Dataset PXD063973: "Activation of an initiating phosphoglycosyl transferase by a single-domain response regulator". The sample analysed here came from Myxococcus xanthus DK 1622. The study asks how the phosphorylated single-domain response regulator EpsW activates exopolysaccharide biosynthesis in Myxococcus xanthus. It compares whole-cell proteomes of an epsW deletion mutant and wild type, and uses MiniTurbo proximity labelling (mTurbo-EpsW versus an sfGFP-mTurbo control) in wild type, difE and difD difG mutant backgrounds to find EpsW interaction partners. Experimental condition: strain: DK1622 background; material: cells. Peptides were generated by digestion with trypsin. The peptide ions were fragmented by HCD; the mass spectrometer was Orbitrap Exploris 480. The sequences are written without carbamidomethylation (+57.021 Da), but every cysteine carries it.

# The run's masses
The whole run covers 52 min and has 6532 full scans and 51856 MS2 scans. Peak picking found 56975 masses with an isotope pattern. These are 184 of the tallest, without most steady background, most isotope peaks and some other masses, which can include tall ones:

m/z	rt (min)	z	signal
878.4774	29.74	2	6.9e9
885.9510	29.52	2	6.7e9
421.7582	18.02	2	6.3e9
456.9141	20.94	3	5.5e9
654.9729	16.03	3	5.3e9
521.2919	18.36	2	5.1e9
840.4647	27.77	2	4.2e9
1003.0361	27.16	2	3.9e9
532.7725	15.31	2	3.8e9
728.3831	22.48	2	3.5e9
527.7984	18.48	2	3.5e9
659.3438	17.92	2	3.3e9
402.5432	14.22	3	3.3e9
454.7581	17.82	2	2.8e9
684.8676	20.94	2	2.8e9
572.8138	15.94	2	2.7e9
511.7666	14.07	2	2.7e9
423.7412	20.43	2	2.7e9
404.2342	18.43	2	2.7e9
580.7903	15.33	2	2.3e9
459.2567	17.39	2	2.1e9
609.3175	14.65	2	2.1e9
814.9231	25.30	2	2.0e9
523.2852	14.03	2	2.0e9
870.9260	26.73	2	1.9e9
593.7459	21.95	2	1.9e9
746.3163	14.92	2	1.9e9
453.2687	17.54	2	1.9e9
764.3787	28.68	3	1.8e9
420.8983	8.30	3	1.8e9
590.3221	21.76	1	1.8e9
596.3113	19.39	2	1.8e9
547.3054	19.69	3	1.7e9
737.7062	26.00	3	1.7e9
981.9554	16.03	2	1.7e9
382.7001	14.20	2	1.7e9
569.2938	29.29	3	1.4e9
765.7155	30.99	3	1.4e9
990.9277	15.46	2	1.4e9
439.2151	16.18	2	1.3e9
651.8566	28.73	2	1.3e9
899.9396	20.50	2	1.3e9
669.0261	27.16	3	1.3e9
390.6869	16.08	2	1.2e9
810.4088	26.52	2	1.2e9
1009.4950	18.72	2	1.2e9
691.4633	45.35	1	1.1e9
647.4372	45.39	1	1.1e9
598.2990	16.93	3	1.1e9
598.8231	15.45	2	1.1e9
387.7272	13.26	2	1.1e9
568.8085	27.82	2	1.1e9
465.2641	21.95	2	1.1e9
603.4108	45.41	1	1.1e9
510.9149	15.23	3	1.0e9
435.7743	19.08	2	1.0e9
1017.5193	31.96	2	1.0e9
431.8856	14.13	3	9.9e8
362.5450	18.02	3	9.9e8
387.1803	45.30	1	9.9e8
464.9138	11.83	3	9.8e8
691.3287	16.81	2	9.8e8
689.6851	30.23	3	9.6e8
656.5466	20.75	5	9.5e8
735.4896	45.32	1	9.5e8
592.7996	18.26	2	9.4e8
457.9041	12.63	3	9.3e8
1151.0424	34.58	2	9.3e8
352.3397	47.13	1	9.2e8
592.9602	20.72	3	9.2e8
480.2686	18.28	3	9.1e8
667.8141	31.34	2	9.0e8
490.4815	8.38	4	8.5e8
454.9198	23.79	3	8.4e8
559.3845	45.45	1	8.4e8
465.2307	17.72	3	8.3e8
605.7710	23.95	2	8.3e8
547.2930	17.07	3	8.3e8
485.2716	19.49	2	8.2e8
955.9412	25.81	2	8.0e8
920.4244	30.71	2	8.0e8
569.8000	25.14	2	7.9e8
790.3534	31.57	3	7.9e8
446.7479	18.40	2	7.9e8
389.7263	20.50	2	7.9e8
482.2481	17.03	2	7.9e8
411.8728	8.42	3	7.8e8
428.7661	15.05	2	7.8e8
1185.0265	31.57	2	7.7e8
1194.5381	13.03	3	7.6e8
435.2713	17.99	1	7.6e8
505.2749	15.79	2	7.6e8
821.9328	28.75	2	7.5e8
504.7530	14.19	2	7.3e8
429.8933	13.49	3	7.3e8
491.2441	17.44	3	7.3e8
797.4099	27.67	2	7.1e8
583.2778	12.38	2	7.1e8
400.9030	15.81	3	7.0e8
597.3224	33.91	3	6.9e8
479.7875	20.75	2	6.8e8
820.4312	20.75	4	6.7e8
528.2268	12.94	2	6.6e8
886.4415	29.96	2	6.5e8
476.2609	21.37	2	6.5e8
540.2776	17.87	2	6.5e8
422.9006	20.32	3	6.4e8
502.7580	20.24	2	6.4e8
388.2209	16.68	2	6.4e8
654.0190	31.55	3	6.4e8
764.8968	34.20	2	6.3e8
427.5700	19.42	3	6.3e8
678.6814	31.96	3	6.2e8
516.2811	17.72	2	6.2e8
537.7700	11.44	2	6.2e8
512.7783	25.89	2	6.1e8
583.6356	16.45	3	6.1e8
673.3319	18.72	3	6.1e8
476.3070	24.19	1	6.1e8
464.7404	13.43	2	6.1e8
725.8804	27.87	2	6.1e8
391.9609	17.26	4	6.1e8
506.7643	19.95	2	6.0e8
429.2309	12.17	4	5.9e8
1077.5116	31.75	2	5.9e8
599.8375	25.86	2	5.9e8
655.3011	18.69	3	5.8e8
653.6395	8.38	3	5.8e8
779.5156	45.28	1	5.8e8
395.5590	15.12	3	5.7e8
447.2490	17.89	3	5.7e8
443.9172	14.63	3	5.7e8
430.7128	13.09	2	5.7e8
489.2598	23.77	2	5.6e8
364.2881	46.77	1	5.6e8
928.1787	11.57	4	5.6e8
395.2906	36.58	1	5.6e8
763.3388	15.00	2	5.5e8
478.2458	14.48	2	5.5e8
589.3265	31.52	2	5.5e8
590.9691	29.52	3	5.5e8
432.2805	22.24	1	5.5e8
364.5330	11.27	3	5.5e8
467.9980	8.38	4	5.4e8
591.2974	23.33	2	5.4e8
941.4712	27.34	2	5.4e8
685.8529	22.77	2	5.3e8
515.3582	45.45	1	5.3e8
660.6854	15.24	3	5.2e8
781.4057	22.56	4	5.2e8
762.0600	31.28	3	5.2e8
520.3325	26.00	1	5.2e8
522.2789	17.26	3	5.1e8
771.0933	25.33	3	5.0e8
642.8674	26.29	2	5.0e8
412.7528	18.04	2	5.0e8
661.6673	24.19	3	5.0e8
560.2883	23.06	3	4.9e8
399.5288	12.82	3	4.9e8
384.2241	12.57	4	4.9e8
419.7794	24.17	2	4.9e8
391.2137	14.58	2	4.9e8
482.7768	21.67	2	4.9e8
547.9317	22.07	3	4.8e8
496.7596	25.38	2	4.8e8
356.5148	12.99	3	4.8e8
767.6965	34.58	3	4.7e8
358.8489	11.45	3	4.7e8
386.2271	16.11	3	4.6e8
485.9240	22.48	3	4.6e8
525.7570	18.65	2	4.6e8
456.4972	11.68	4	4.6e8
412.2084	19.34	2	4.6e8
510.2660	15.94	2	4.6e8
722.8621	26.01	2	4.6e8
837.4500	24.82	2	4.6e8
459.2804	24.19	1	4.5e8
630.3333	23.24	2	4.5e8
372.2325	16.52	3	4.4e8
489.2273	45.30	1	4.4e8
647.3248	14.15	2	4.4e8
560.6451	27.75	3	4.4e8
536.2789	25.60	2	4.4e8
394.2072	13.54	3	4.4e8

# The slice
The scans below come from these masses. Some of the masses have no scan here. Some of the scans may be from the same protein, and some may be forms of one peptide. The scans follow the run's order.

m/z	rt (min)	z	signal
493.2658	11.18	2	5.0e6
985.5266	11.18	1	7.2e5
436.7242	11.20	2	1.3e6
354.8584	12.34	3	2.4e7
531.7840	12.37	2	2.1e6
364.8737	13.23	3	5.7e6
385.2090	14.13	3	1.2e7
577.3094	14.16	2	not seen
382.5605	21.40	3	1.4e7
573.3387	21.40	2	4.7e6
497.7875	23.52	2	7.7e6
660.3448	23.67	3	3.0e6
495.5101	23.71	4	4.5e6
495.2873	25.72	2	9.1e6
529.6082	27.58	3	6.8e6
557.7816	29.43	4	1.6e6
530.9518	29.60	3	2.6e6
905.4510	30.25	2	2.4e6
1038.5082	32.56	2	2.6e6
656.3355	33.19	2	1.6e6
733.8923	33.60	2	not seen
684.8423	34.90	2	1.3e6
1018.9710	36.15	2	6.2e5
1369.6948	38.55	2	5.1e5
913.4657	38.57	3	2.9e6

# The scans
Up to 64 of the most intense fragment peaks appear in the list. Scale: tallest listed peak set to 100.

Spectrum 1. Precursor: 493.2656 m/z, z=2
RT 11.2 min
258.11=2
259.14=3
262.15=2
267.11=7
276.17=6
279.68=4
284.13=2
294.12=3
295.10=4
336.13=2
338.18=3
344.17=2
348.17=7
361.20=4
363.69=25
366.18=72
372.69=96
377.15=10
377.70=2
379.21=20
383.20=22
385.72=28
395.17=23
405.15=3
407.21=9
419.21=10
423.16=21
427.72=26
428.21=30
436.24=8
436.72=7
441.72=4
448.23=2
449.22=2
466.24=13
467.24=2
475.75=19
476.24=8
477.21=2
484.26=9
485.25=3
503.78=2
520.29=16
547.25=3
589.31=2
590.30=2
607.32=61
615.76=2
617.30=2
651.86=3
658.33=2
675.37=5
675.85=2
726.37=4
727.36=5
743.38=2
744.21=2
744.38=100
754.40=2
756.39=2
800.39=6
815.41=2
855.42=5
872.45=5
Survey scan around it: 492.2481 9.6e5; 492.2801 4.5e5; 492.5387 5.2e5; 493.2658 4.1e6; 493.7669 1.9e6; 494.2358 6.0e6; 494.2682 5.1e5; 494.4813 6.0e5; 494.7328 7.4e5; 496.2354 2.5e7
Top candidate: LQHSLMTR [99%]
Fragment assignments: 259.14 -> y2-17 | 276.17 -> y2 | 338.18 -> int. HSL | 361.20 -> b3-18 | 363.69 -> y6-18^2 | 372.69 -> y6^2 | 379.21 -> b3 | 407.21 -> y3 | 427.72 -> y7-18^2 | 428.21 -> y7-17^2 | 436.72 -> y7^2 | 448.23 -> b4-18 | 449.22 -> b4-17 | 466.24 -> b4 | 484.26 -> p-18^2 | 520.29 -> y4 | 589.31 -> y5-18 | 590.30 -> y5-17 | 607.32 -> y5 | 726.37 -> y6-18 | 727.36 -> y6-17 | 744.38 -> y6 | 855.42 -> y7-17

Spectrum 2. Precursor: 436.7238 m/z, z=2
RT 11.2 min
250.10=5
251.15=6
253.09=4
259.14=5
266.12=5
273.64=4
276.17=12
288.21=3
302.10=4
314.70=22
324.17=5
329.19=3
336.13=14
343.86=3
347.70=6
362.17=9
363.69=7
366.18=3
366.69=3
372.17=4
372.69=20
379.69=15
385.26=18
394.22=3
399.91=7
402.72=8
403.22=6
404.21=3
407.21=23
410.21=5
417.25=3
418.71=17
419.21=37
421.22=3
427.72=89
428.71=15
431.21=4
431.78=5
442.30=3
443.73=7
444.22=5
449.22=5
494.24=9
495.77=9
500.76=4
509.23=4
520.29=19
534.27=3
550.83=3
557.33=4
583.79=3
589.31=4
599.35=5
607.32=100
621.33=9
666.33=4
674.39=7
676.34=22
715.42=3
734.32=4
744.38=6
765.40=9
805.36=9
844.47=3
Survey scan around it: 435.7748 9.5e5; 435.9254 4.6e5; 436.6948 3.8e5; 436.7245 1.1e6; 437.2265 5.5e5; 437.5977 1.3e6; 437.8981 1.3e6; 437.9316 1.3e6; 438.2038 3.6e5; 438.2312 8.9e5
Compared with scan 1, this peptide measures about 113.08 Da lighter. The two peak together, so the shorter may have broken off the longer in the ion source. Shared peaks include that scan's y2, y3, y4, y5, y6 and y6^2. Moved by the same mass: that scan's b3 to 266.12 (b2 here).
Top candidate: QHSLMTR [98%]
Fragment assignments: 259.14 -> y2-17 | 266.12 -> b2 | 276.17 -> y2 | 336.13 -> b3-17 | 363.69 -> y6-18^2 | 372.69 -> y6^2 | 407.21 -> y3 | 427.72 -> p-18^2 | 449.22 -> b4-17 | 520.29 -> y4 | 589.31 -> y5-18 | 607.32 -> y5 | 744.38 -> y6

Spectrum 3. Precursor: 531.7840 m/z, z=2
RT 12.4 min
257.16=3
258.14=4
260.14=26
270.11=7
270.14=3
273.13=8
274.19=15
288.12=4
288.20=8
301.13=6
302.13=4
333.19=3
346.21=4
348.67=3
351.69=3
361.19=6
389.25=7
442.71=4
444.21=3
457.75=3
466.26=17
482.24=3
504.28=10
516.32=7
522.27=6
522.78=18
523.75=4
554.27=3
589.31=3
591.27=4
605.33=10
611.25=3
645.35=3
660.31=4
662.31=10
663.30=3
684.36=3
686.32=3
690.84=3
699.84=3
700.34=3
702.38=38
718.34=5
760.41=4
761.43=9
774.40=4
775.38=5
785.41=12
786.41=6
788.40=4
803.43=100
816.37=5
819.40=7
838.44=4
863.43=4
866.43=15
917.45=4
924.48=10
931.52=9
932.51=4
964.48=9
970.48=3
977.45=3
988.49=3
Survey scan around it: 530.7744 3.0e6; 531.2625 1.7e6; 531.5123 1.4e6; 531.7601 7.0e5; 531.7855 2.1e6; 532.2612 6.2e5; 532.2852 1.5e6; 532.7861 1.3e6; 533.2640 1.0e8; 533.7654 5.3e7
Top candidate: MKTGEIEVR [99%]
Fragment assignments: 257.16 -> y2-17 | 260.14 -> b2 | 270.11 -> int. TGE-18 | 274.19 -> y2 | 288.12 -> int. TGE | 333.19 -> a3 | 351.69 -> y6^2 | 361.19 -> b3 | 457.75 -> y8-17^2 | 466.26 -> y8^2 | 516.32 -> y4 | 522.78 -> p-18^2 | 645.35 -> y5 | 684.36 -> y6-18 | 702.38 -> y6 | 785.41 -> y7-18 | 786.41 -> y7-17 | 803.43 -> y7 | 931.52 -> y8

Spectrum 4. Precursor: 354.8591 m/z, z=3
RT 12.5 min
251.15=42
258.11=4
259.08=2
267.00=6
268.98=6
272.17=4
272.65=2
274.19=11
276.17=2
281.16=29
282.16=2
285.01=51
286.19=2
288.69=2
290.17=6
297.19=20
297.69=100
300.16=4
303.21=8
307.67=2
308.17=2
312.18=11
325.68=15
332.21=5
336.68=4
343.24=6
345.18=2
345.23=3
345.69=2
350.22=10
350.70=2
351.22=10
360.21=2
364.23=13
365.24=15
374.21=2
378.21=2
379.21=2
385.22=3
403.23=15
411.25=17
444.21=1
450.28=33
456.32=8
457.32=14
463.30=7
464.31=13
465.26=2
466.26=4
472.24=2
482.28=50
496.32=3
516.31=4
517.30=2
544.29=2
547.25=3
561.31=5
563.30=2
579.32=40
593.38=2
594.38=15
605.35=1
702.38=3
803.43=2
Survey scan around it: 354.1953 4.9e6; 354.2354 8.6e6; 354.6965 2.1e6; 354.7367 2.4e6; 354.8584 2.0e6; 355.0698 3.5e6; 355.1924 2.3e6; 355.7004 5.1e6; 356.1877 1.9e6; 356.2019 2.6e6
The same neutral mass as scan 3, at another charge and at about the same time. Recurring here: that scan's y2, y4, y6, y7 and y8^2.
Top candidate: MKTGEIEVR [90%]
Fragment assignments: 274.19 -> y2 | 385.22 -> y3-18 | 403.23 -> y3 | 466.26 -> y8^2 | 516.31 -> y4 | 547.25 -> b5 | 702.38 -> y6 | 803.43 -> y7

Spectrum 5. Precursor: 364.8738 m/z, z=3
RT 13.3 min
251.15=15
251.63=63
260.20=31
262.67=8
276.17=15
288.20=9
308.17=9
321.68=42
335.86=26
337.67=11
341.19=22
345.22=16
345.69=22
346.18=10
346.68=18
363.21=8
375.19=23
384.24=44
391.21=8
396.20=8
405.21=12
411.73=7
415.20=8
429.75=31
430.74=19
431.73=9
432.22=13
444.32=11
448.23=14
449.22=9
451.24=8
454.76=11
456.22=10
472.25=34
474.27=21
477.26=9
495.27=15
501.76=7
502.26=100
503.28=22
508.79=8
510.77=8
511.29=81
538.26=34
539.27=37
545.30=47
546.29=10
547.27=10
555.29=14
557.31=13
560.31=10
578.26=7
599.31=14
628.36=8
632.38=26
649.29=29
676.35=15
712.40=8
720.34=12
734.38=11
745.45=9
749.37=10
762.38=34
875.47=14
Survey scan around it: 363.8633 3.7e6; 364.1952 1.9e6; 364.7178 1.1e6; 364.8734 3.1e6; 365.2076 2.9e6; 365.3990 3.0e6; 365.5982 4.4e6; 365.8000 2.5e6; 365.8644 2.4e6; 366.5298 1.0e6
Top candidate: SPYLTEVRK [90%]
Fragment assignments: 308.17 -> y5-17^2 | 335.86 -> y8^3 | 454.76 -> y7^2 | 632.38 -> y5 | 745.45 -> y6
Probably co-isolated: NKPHVNIGTIGHVDHGK/5 at m/z 365.40, with 341.19 -> y3 | 456.22 -> y4 | 477.26 -> b4 | 555.29 -> y5 | 749.37 -> y7

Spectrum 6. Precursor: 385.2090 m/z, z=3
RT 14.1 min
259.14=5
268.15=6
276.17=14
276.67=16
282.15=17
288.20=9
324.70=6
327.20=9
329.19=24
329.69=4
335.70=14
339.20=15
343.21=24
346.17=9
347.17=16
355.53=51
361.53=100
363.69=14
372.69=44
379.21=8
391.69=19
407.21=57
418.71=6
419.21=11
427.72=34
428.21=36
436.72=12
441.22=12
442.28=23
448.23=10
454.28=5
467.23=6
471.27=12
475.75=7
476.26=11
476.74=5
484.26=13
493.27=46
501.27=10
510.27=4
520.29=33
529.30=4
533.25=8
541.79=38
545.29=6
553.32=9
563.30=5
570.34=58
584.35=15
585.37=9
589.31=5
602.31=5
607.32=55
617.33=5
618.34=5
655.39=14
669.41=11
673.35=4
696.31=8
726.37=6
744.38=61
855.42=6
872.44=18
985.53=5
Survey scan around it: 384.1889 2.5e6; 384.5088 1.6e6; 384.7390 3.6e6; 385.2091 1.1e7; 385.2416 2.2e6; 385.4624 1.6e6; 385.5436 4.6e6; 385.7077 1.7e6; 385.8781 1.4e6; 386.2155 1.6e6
Compared with scan 1, this peptide measures about 168.09 Da heavier. Shared peaks include that scan's y2, y3, y4, y5, y6, y6^2 and y7^2.
Top candidate: APLQHSLMTR [99%]
Fragment assignments: 259.14 -> y2-17 | 276.17 -> y2 | 339.20 -> int. PLQ | 361.53 -> y9^3 | 363.69 -> y6-18^2 | 372.69 -> y6^2 | 379.21 -> p-18^3 | 407.21 -> y3 | 427.72 -> y7-18^2 | 428.21 -> y7-17^2 | 436.72 -> y7^2 | 476.26 -> int. PLQH | 484.26 -> y8-18^2 | 493.27 -> y8^2 | 520.29 -> y4 | 541.79 -> y9^2 | 563.30 -> int. PLQHS | 589.31 -> y5-18 | 607.32 -> y5 | 726.37 -> y6-18 | 744.38 -> y6 | 855.42 -> y7-17 | 872.44 -> y7 | 985.53 -> y8

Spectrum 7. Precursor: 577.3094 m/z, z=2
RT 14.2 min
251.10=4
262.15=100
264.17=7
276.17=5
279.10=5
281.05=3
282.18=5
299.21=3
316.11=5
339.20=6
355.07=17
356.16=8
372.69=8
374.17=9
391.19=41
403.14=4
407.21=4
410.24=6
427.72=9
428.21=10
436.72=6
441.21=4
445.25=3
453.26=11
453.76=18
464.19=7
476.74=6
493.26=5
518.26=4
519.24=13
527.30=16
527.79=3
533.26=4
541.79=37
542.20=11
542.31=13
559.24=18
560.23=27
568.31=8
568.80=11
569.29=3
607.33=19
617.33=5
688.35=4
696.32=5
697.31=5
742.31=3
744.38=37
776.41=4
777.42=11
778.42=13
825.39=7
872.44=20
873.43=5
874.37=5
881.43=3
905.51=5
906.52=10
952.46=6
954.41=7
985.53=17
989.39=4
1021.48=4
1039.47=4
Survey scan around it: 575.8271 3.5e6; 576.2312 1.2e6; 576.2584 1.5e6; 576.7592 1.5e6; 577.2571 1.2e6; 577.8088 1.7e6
The same neutral mass as scan 6, in a different charge state and at about the same time. Recurring here: scan 6's y5, y6, y6^2, y7, y7^2, y8, y8^2 and y9^2.
Top candidate: APLQHSLMTR [99%]
Fragment assignments: 264.17 -> b3-18 | 276.17 -> y2 | 282.18 -> b3 | 339.20 -> int. PLQ | 372.69 -> y6^2 | 407.21 -> y3 | 410.24 -> b4 | 427.72 -> y7-18^2 | 428.21 -> y7-17^2 | 436.72 -> y7^2 | 493.26 -> y8^2 | 541.79 -> y9^2 | 568.31 -> p-18^2 | 568.80 -> p-17^2 | 607.33 -> y5 | 744.38 -> y6 | 872.44 -> y7 | 985.53 -> y8

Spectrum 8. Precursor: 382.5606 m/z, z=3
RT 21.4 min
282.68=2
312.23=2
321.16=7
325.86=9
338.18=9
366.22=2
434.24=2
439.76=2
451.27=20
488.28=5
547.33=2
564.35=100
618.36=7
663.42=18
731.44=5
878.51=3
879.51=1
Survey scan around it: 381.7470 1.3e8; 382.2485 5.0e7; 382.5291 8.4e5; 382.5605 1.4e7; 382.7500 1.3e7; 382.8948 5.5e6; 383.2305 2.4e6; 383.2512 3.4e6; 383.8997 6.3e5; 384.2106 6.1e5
Top candidate: AVPFISEVKR [90%]
Fragment assignments: 325.86 -> y8^3 | 366.22 -> y6^2 | 439.76 -> y7^2 | 488.28 -> y8^2 | 618.36 -> y5 | 731.44 -> y6 | 878.51 -> y7

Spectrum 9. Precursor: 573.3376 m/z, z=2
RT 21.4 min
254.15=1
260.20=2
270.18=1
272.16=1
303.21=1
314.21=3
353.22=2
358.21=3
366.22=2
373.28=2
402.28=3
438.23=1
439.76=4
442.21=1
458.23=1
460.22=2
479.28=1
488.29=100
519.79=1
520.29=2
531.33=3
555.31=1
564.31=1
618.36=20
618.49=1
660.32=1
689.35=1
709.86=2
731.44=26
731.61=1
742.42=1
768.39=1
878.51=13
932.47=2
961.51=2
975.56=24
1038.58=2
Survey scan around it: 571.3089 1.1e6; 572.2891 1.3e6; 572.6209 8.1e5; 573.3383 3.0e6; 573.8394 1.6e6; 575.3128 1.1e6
Same neutral mass as scan 8, at another charge and at about the same time. Shared peaks include that scan's y5, y6, y6^2, y7, y7^2 and y8^2.
Top candidate: AVPFISEVKR [99%]
Fragment assignments: 303.21 -> y2 | 358.21 -> int. PFI | 366.22 -> y6^2 | 402.28 -> y3 | 439.76 -> y7^2 | 479.28 -> y8-18^2 | 488.29 -> y8^2 | 531.33 -> y4 | 618.36 -> y5 | 731.44 -> y6 | 878.51 -> y7 | 975.56 -> y8

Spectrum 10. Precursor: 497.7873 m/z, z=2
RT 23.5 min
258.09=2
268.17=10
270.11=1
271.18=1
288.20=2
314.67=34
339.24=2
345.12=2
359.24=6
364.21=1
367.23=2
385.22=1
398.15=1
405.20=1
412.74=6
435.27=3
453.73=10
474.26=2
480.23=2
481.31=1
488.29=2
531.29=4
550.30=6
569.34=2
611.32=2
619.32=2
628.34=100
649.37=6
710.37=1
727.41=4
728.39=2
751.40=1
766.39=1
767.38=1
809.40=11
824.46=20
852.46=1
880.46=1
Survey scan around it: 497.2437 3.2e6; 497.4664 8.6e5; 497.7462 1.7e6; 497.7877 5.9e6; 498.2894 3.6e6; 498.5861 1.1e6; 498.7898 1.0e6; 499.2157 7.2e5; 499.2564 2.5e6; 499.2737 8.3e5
Top candidate: GLPVPGDALR [99%]
Fragment assignments: 268.17 -> b3 | 270.11 -> int. PGD | 271.18 -> y2-17 | 288.20 -> y2 | 314.67 -> y6^2 | 339.24 -> a4 | 359.24 -> y3 | 364.21 -> y7^2 | 367.23 -> b4 | 412.74 -> y8^2 | 474.26 -> y4 | 531.29 -> y5 | 611.32 -> y6-17 | 628.34 -> y6 | 727.41 -> y7 | 824.46 -> y8

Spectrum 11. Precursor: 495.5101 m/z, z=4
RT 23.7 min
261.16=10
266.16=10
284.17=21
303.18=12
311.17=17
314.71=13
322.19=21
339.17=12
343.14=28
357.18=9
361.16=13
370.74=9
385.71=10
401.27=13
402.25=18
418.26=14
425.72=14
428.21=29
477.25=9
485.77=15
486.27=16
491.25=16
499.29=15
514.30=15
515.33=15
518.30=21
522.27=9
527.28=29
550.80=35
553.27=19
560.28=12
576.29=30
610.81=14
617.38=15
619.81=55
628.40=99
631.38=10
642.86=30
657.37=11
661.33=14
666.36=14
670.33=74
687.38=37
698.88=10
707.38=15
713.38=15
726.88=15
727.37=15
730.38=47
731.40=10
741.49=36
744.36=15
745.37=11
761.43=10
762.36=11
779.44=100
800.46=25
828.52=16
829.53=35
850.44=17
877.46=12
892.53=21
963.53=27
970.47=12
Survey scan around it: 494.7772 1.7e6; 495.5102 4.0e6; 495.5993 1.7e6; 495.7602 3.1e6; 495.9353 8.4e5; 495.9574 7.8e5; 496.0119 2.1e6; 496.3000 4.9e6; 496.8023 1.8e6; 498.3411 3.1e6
Top candidate: AVEAGVITSGIMHACVVHK [99%]
Fragment assignments: 266.16 -> y2-18 | 284.17 -> y2 | 357.18 -> int. VEAG | 425.72 -> y7^2 | 428.21 -> b5 | 491.25 -> y8^2 | 499.29 -> a6 | 527.28 -> b6 | 576.29 -> y10^2 | 610.81 -> y11-18^2 | 619.81 -> y11^2 | 661.33 -> y12-18^2 | 670.33 -> y12^2 | 713.38 -> y6 | 726.88 -> y13^2 | 850.44 -> y7
Probably co-isolated: AEAIHYIGDLVQR/3 at m/z 495.60, with 303.18 -> y2 | 402.25 -> y3 | 522.27 -> b5 | 687.38 -> y6 | 800.46 -> y7 | 963.53 -> y8 | 970.47 -> b9

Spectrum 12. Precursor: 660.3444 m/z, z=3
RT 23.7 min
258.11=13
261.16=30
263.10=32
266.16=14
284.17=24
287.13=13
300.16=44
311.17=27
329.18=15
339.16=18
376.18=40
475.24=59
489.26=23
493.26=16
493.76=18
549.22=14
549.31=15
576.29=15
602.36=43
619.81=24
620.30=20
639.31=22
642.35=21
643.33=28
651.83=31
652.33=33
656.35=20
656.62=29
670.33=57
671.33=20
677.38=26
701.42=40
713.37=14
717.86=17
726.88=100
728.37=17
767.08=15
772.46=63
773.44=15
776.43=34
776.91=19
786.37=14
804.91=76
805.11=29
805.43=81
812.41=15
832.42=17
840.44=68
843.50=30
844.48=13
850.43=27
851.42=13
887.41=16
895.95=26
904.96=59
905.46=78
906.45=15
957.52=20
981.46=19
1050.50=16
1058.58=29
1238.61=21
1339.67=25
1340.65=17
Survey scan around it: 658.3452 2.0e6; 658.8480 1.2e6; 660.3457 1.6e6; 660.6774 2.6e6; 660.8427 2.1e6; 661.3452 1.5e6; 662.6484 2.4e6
Same neutral mass as scan 11, at another charge and at about the same time. The peaks in common include that scan's y2, y7, y10^2, y11^2, y12^2 and y13^2.
Top candidate: AVEAGVITSGIMHACVVHK [99%]
Fragment assignments: 258.11 -> int. EAG | 266.16 -> y2-18 | 284.17 -> y2 | 300.16 -> b3 | 576.29 -> y10^2 | 619.81 -> y11^2 | 642.35 -> y5 | 670.33 -> y12^2 | 713.37 -> y6 | 717.86 -> y13-18^2 | 726.88 -> y13^2 | 776.43 -> y14^2 | 804.91 -> y15^2 | 840.44 -> y16^2 | 850.43 -> y7 | 895.95 -> y17-18^2 | 904.96 -> y17^2 | 905.46 -> y17^2 iso1 | 981.46 -> y8 | 1238.61 -> y11 | 1339.67 -> y12

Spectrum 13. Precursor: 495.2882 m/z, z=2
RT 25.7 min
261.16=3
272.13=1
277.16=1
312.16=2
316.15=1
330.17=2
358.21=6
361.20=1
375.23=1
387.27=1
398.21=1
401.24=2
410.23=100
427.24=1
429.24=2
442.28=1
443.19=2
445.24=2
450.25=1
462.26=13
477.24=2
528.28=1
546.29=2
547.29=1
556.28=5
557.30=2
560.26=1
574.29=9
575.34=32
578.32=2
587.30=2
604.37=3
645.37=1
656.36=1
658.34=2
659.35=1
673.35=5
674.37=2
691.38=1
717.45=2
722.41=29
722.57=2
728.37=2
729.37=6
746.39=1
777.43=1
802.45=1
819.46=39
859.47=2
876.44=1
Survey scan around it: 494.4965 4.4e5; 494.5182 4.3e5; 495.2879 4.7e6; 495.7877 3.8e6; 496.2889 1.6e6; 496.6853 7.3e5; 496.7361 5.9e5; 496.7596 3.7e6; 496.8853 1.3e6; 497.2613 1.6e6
Compared with scan 8, the neutral mass is about 156.10 Da lighter. Shifted by that mass, divided by the ion's charge: that scan's y5 to 462.26 (y4 here), y6 to 575.34 (y5 here), y7 to 722.41 (y6 here), y8^2 to 410.23 (y7^2 here).
Top candidate: AVPFISEVK [99%]
Fragment assignments: 261.16 -> int. FI | 312.16 -> int. ISE-18 | 330.17 -> int. ISE | 358.21 -> int. PFI | 410.23 -> y7^2 | 429.24 -> int. ISEV | 445.24 -> int. PFIS | 462.26 -> y4 | 477.24 -> int. FISE | 574.29 -> int. PFISE | 575.34 -> y5 | 673.35 -> int. PFISEV | 722.41 -> y6 | 819.46 -> y7

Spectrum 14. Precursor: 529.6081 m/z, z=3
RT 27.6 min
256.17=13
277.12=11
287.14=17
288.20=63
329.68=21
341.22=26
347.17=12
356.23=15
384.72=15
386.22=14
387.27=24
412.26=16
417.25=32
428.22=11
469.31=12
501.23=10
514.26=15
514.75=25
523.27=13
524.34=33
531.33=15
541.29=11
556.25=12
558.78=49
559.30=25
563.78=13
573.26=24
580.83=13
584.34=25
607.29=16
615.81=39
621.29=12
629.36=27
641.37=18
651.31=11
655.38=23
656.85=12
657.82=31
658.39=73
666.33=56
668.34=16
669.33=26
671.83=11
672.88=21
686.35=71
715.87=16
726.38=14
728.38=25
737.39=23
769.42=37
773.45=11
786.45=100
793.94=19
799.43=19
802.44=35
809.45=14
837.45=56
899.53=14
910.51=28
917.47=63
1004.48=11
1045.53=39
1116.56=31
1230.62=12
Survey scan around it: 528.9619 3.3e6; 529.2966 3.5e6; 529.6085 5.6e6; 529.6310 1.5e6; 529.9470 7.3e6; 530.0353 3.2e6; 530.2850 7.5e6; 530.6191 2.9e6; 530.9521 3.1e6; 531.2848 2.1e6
Top candidate: GVVTNAQDFMHVLR [99%]
Fragment assignments: 256.17 -> b3 | 287.14 -> int. TNA | 288.20 -> y2 | 387.27 -> y3 | 514.26 -> y8-18^2 | 514.75 -> y8-17^2 | 523.27 -> y8^2 | 524.34 -> y4 | 558.78 -> y9^2 | 607.29 -> y10-17^2 | 615.81 -> y10^2 | 655.38 -> y5 | 657.82 -> y11-17^2 | 666.33 -> y11^2 | 715.87 -> y12^2 | 802.44 -> y6 | 917.47 -> y7 | 1045.53 -> y8 | 1116.56 -> y9 | 1230.62 -> y10

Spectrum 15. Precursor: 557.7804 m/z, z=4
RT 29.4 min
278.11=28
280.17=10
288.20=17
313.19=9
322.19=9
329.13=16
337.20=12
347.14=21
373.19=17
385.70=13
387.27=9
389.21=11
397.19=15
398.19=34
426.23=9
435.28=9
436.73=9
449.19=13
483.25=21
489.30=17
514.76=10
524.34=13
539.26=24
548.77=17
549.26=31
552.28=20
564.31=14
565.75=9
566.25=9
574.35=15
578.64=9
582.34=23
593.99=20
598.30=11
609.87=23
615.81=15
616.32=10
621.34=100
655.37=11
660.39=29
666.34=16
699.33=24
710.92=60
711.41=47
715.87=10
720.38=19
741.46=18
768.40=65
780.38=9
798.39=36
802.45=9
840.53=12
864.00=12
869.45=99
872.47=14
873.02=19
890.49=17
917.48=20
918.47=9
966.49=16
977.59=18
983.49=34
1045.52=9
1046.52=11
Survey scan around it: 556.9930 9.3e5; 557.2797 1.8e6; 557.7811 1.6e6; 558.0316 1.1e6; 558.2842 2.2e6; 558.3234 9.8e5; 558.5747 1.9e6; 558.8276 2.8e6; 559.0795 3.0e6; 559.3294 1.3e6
Compared with scan 14, the neutral mass is about 641.29 Da heavier. The peaks in common include that scan's y4, y5, y6, y7, y8, y10^2, y11^2 and y12^2.
Top candidate: GTHQAFGVVTNAQDFMHVLR [99%]
Fragment assignments: 288.20 -> y2 | 387.27 -> y3 | 514.76 -> y8-17^2 | 524.34 -> y4 | 578.64 -> y15^3 | 615.81 -> y10^2 | 655.37 -> y5 | 666.34 -> y11^2 | 699.33 -> b7 | 715.87 -> y12^2 | 780.38 -> b8-18 | 798.39 -> b8 | 802.45 -> y6 | 917.48 -> y7 | 1045.52 -> y8 | 1046.52 -> y8 iso1
Probably co-isolated: MNTFGELFR/2 at m/z 557.77, with 322.19 -> y2 | 347.14 -> b3 | 435.28 -> y3 | 621.34 -> y5 | 768.40 -> y6 | 869.45 -> y7

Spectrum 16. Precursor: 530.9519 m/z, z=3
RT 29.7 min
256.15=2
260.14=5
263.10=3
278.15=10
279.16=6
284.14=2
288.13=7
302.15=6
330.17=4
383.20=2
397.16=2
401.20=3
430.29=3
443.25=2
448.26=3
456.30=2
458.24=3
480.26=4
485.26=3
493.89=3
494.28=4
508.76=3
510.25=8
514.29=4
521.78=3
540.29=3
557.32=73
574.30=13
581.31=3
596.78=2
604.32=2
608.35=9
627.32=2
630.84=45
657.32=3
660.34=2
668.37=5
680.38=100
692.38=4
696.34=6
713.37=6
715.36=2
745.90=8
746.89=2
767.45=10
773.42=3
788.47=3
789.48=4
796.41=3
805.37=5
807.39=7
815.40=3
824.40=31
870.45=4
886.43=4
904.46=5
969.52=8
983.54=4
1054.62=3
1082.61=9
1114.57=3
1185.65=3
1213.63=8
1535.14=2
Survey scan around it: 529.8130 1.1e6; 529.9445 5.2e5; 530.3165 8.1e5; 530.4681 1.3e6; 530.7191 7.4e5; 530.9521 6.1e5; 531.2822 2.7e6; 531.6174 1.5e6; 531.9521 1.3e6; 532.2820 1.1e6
Top candidate: KAFFSDQPIPWVR [90%]
Fragment assignments: 279.16 -> y4^2 | 443.25 -> y3-17 | 448.26 -> y7^2 | 494.28 -> b4 | 508.76 -> b9-18^2 | 540.29 -> y4-17 | 557.32 -> y4 | 581.31 -> b5 | 696.34 -> b6 | 767.45 -> y6 | 824.40 -> b7

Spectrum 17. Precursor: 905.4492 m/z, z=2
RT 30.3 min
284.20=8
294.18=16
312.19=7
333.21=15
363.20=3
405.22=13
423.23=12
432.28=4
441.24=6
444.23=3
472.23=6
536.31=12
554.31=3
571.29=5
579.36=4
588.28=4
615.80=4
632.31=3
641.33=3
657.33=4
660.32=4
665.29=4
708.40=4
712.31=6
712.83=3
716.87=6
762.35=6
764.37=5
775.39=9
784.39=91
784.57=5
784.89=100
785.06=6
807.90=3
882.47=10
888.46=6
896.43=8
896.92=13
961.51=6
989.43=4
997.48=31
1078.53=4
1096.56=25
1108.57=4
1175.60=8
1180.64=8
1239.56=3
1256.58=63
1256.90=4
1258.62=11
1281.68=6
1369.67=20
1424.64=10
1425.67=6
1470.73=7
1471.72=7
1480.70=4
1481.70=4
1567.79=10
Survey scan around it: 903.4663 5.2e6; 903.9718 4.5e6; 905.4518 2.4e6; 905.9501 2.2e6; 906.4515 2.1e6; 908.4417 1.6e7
Top candidate: ELPTICVDSSEFVVSK [99%]
Fragment assignments: 312.19 -> a3 | 333.21 -> y3 | 423.23 -> b4-18 | 432.28 -> y4 | 441.24 -> b4 | 472.23 -> int. PTIC | 536.31 -> b5-18 | 554.31 -> b5 | 571.29 -> int. PTICV | 579.36 -> y5 | 708.40 -> y6 | 775.39 -> y14-18^2 | 784.39 -> y14^2 | 784.89 -> y14^2 iso1 | 882.47 -> y8 | 896.43 -> p-18^2 | 896.92 -> p-17^2 | 997.48 -> y9 | 1078.53 -> y10-18 | 1096.56 -> y10 | 1239.56 -> y11-17 | 1256.58 -> y11 | 1369.67 -> y12 | 1470.73 -> y13 | 1567.79 -> y14

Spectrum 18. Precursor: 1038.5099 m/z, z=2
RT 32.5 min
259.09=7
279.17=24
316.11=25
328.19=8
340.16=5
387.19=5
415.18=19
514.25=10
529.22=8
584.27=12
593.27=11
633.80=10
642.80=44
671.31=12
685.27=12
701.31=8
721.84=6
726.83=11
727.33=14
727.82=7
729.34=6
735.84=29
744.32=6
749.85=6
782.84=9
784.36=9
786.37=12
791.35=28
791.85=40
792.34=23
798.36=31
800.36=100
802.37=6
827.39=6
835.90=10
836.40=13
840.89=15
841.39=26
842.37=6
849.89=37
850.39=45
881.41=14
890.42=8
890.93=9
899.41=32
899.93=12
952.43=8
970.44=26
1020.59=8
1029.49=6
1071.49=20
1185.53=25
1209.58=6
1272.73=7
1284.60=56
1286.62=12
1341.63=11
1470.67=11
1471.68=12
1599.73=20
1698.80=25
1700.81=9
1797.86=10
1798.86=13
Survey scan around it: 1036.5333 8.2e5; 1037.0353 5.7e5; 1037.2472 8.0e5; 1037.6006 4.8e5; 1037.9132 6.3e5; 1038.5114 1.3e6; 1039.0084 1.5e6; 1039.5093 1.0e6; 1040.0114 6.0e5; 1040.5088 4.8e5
Top candidate: THTCGQLTATNVGEEVVLF [99%]
Fragment assignments: 259.09 -> int. EE | 279.17 -> y2 | 316.11 -> int. GEE | 328.19 -> int. EVV | 415.18 -> int. VGEE | 584.27 -> b11-18^2 | 593.27 -> b11^2 | 633.80 -> b12-18^2 | 642.80 -> b12^2 | 671.31 -> b13^2 | 685.27 -> b6 | 726.83 -> b14-18^2 | 727.33 -> b14-17^2 | 735.84 -> b14^2 | 791.35 -> b15-18^2 | 791.85 -> b15-17^2 | 798.36 -> b7 | 800.36 -> b15^2 | 840.89 -> b16-18^2 | 841.39 -> b16-17^2 | 849.89 -> b16^2 | 850.39 -> b16^2 iso1 | 881.41 -> b8-18 | 890.42 -> b17-18^2 | 890.93 -> b17-17^2 | 899.41 -> b8 | 952.43 -> b9-18 | 970.44 -> b9 | 1029.49 -> p-18^2 | 1071.49 -> b10 | 1185.53 -> b11 | 1284.60 -> b12 | 1341.63 -> b13 | 1470.67 -> b14 | 1471.68 -> b14 iso1 | 1599.73 -> b15 | 1698.80 -> b16 | 1797.86 -> b17 | 1798.86 -> b17 iso1

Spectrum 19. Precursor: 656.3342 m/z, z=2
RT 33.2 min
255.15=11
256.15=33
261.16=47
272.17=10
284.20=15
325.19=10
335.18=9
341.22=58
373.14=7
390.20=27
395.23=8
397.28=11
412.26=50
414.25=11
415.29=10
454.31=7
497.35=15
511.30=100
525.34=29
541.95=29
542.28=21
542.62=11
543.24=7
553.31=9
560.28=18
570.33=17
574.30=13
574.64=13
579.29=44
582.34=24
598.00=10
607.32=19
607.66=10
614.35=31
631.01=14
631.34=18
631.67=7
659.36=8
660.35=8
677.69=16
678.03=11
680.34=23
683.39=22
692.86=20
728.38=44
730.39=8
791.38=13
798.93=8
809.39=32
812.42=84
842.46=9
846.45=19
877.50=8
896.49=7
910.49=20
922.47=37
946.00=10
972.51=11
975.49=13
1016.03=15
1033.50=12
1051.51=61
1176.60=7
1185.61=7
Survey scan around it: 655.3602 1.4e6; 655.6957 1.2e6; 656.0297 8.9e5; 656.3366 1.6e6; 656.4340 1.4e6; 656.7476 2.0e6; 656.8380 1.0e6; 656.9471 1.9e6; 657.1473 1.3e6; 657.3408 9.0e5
Top candidate: FLELETPFMGK [99%]
Fragment assignments: 261.16 -> b2 | 335.18 -> y3 | 390.20 -> b3 | 579.29 -> y5 | 680.34 -> y6 | 791.38 -> y7-18 | 809.39 -> y7 | 812.42 -> b7-18 | 922.47 -> y8 | 1033.50 -> y9-18 | 1051.51 -> y9

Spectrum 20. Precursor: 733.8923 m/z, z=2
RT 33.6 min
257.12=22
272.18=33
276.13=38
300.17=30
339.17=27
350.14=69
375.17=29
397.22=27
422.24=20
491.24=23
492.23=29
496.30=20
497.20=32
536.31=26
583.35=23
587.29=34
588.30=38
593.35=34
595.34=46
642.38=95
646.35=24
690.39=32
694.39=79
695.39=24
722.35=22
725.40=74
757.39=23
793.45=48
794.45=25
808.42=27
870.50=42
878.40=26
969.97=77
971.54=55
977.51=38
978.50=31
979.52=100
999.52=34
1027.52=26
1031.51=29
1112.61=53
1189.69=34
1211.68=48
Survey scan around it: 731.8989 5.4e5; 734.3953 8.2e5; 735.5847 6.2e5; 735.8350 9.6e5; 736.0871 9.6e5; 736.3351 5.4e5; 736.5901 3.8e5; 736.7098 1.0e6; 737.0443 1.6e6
Top candidate: GGYPIWVTGPALVH [99%]
Fragment assignments: 375.17 -> b4 | 397.22 -> y8^2 | 536.31 -> y5 | 593.35 -> y6 | 595.34 -> y11^2 | 694.39 -> y7 | 793.45 -> y8 | 979.52 -> y9 | 1189.69 -> y11

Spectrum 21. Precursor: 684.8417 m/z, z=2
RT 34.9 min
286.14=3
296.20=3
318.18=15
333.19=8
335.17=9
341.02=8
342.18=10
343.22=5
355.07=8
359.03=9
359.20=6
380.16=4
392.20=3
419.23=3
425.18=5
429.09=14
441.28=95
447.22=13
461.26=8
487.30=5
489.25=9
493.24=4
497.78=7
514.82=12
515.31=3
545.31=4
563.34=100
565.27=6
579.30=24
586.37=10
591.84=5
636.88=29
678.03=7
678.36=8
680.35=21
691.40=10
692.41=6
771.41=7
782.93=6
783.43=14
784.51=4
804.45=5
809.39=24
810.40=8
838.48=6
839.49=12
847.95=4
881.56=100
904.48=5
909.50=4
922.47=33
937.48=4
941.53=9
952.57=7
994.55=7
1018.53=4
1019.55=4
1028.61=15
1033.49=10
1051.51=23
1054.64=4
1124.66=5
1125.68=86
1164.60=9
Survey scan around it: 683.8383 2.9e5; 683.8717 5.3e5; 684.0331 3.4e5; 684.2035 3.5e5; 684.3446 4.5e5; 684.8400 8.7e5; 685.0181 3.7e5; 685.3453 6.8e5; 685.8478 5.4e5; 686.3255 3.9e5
Compared with scan 19, the neutral mass is about 57.01 Da heavier. Shared peaks include that scan's y3, y5, y6, y7, y8 and y9. Shifted by that mass: that scan's b2 to 318.18 (b3 here), b3 to 447.22 (b4 here).
Top candidate: GFLELETPFMGK [90%]
Fragment assignments: 318.18 -> b3 | 335.17 -> y3 | 419.23 -> a4 | 447.22 -> b4 | 579.30 -> y5 | 680.35 -> y6 | 809.39 -> y7 | 922.47 -> y8 | 1033.49 -> y9-18 | 1051.51 -> y9 | 1164.60 -> y10

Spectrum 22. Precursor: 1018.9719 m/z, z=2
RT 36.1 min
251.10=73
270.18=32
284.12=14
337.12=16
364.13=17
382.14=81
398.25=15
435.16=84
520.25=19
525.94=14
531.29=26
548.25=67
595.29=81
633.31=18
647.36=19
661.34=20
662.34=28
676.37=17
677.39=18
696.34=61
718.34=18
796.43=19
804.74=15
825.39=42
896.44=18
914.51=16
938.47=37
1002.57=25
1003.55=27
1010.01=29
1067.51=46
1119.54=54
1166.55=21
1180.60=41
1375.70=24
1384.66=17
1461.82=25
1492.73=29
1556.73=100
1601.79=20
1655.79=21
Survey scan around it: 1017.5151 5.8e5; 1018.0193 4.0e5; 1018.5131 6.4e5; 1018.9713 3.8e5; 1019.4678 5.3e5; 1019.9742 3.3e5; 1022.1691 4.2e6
Top candidate: SYMVGN[Deamidated]GFLELETPFM[Oxidation]GK [90%]
Fragment assignments: 251.10 -> b2 | 364.13 -> b3-18 | 382.14 -> b3 | 531.29 -> y5-64 | 595.29 -> y5 | 696.34 -> y6 | 938.47 -> y8 | 1067.51 -> y9 | 1180.60 -> y10 | 1492.73 -> y14-64 | 1556.73 -> y14 | 1655.79 -> y15

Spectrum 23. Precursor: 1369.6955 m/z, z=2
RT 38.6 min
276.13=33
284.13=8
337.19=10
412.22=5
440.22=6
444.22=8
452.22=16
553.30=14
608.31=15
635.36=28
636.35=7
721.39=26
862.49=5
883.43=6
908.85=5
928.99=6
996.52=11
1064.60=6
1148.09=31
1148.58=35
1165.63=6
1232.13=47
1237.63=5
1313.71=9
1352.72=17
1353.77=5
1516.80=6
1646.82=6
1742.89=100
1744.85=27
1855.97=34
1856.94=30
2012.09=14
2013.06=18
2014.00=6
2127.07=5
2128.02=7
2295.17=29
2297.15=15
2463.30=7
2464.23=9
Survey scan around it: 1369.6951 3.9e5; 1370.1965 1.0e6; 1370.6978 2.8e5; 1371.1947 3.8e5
Top candidate: FQPAPADGVLPEGFFTTTNLPTYVR [90%]
Fragment assignments: 276.13 -> b2 | 284.13 -> int. PAD | 337.19 -> int. PAPA | 440.22 -> int. PADGV | 444.22 -> b4 | 452.22 -> int. PAPAD | 553.30 -> int. PADGVL | 635.36 -> y5 | 721.39 -> y12-18^2 | 862.49 -> y7 | 883.43 -> b9 | 996.52 -> b10 | 1064.60 -> y9 | 1148.09 -> y21^2 | 1148.58 -> y10-17 | 1165.63 -> y10 | 1232.13 -> y23^2 | 1516.80 -> y13 | 1742.89 -> y15 | 1855.97 -> y16 | 2012.09 -> y18 | 2127.07 -> y19 | 2295.17 -> y21 | 2463.30 -> y23

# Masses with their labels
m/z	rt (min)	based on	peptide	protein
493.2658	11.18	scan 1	LQHSLMTR	aspS
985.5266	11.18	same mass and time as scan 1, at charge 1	LQHSLMTR	aspS
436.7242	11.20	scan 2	QHSLMTR	aspS
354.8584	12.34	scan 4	MKTGEIEVR	aspS
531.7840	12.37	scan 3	MKTGEIEVR	aspS
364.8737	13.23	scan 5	SPYLTEVRK	Cytochrome c (Q1CZG0)
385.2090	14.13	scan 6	APLQHSLMTR	aspS
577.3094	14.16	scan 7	APLQHSLMTR	aspS
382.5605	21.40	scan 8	AVPFISEVKR	aspS
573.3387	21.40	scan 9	AVPFISEVKR	aspS
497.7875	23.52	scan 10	GLPVPGDALR	LOR/SDH bifunctional enzyme conserved domain-containing protein (Q1DF81)
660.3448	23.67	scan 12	AVEAGVITSGIMHACVVHK	LOR/SDH bifunctional enzyme conserved domain-containing protein (Q1DF81)
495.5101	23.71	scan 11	AVEAGVITSGIMHACVVHK	LOR/SDH bifunctional enzyme conserved domain-containing protein (Q1DF81)
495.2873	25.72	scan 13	AVPFISEVK	aspS
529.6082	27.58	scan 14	GVVTNAQDFMHVLR	LOR/SDH bifunctional enzyme conserved domain-containing protein (Q1DF81)
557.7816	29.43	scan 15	GTHQAFGVVTNAQDFMHVLR	LOR/SDH bifunctional enzyme conserved domain-containing protein (Q1DF81)
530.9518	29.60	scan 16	KAFFSDQPIPWVR	Cytochrome c (Q1CZG0)
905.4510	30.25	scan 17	ELPTICVDSSEFVVSK	LOR/SDH bifunctional enzyme conserved domain-containing protein (Q1DF81)
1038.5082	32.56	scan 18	THTCGQLTATNVGEEVVLF	aspS
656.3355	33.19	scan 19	FLELETPFMGK	aspS
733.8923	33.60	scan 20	GGYPIWVTGPALVH	LOR/SDH bifunctional enzyme conserved domain-containing protein (Q1DF81)
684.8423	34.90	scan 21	GFLELETPFMGK	aspS
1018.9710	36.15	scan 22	SYMVGN[Deamidated]GFLELETPFM[Oxidation]GK	aspS
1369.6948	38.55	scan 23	FQPAPADGVLPEGFFTTTNLPTYVR	LOR/SDH bifunctional enzyme conserved domain-containing protein (Q1DF81)
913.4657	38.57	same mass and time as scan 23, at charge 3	FQPAPADGVLPEGFFTTTNLPTYVR	LOR/SDH bifunctional enzyme conserved domain-containing protein (Q1DF81)

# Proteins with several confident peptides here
- Scans 1, 2, 3, 4, 6, 7, 8, 9, 13, 18, 19, 21 and 22: 10 peptides of Aspartate--tRNA(Asp/Asn) ligase (aspS, Q1D3C3). These scans cover residues 2-30, 95-103, 142-151 and 160-177 of its 606 residues.
- Scans 5 and 16: 2 peptides of Cytochrome c (MXAN_6078, Q1CZG0). These scans cover residues 99-119 of its 220 residues.
- Scans 10, 11, 12, 14, 15, 17, 20 and 23: 7 peptides of LOR/SDH bifunctional enzyme conserved domain-containing protein (MXAN_0421, Q1DF81). These scans cover residues 22-46, 141-154, 225-243, 311-326, 331-350 and 361-370 of its 371 residues.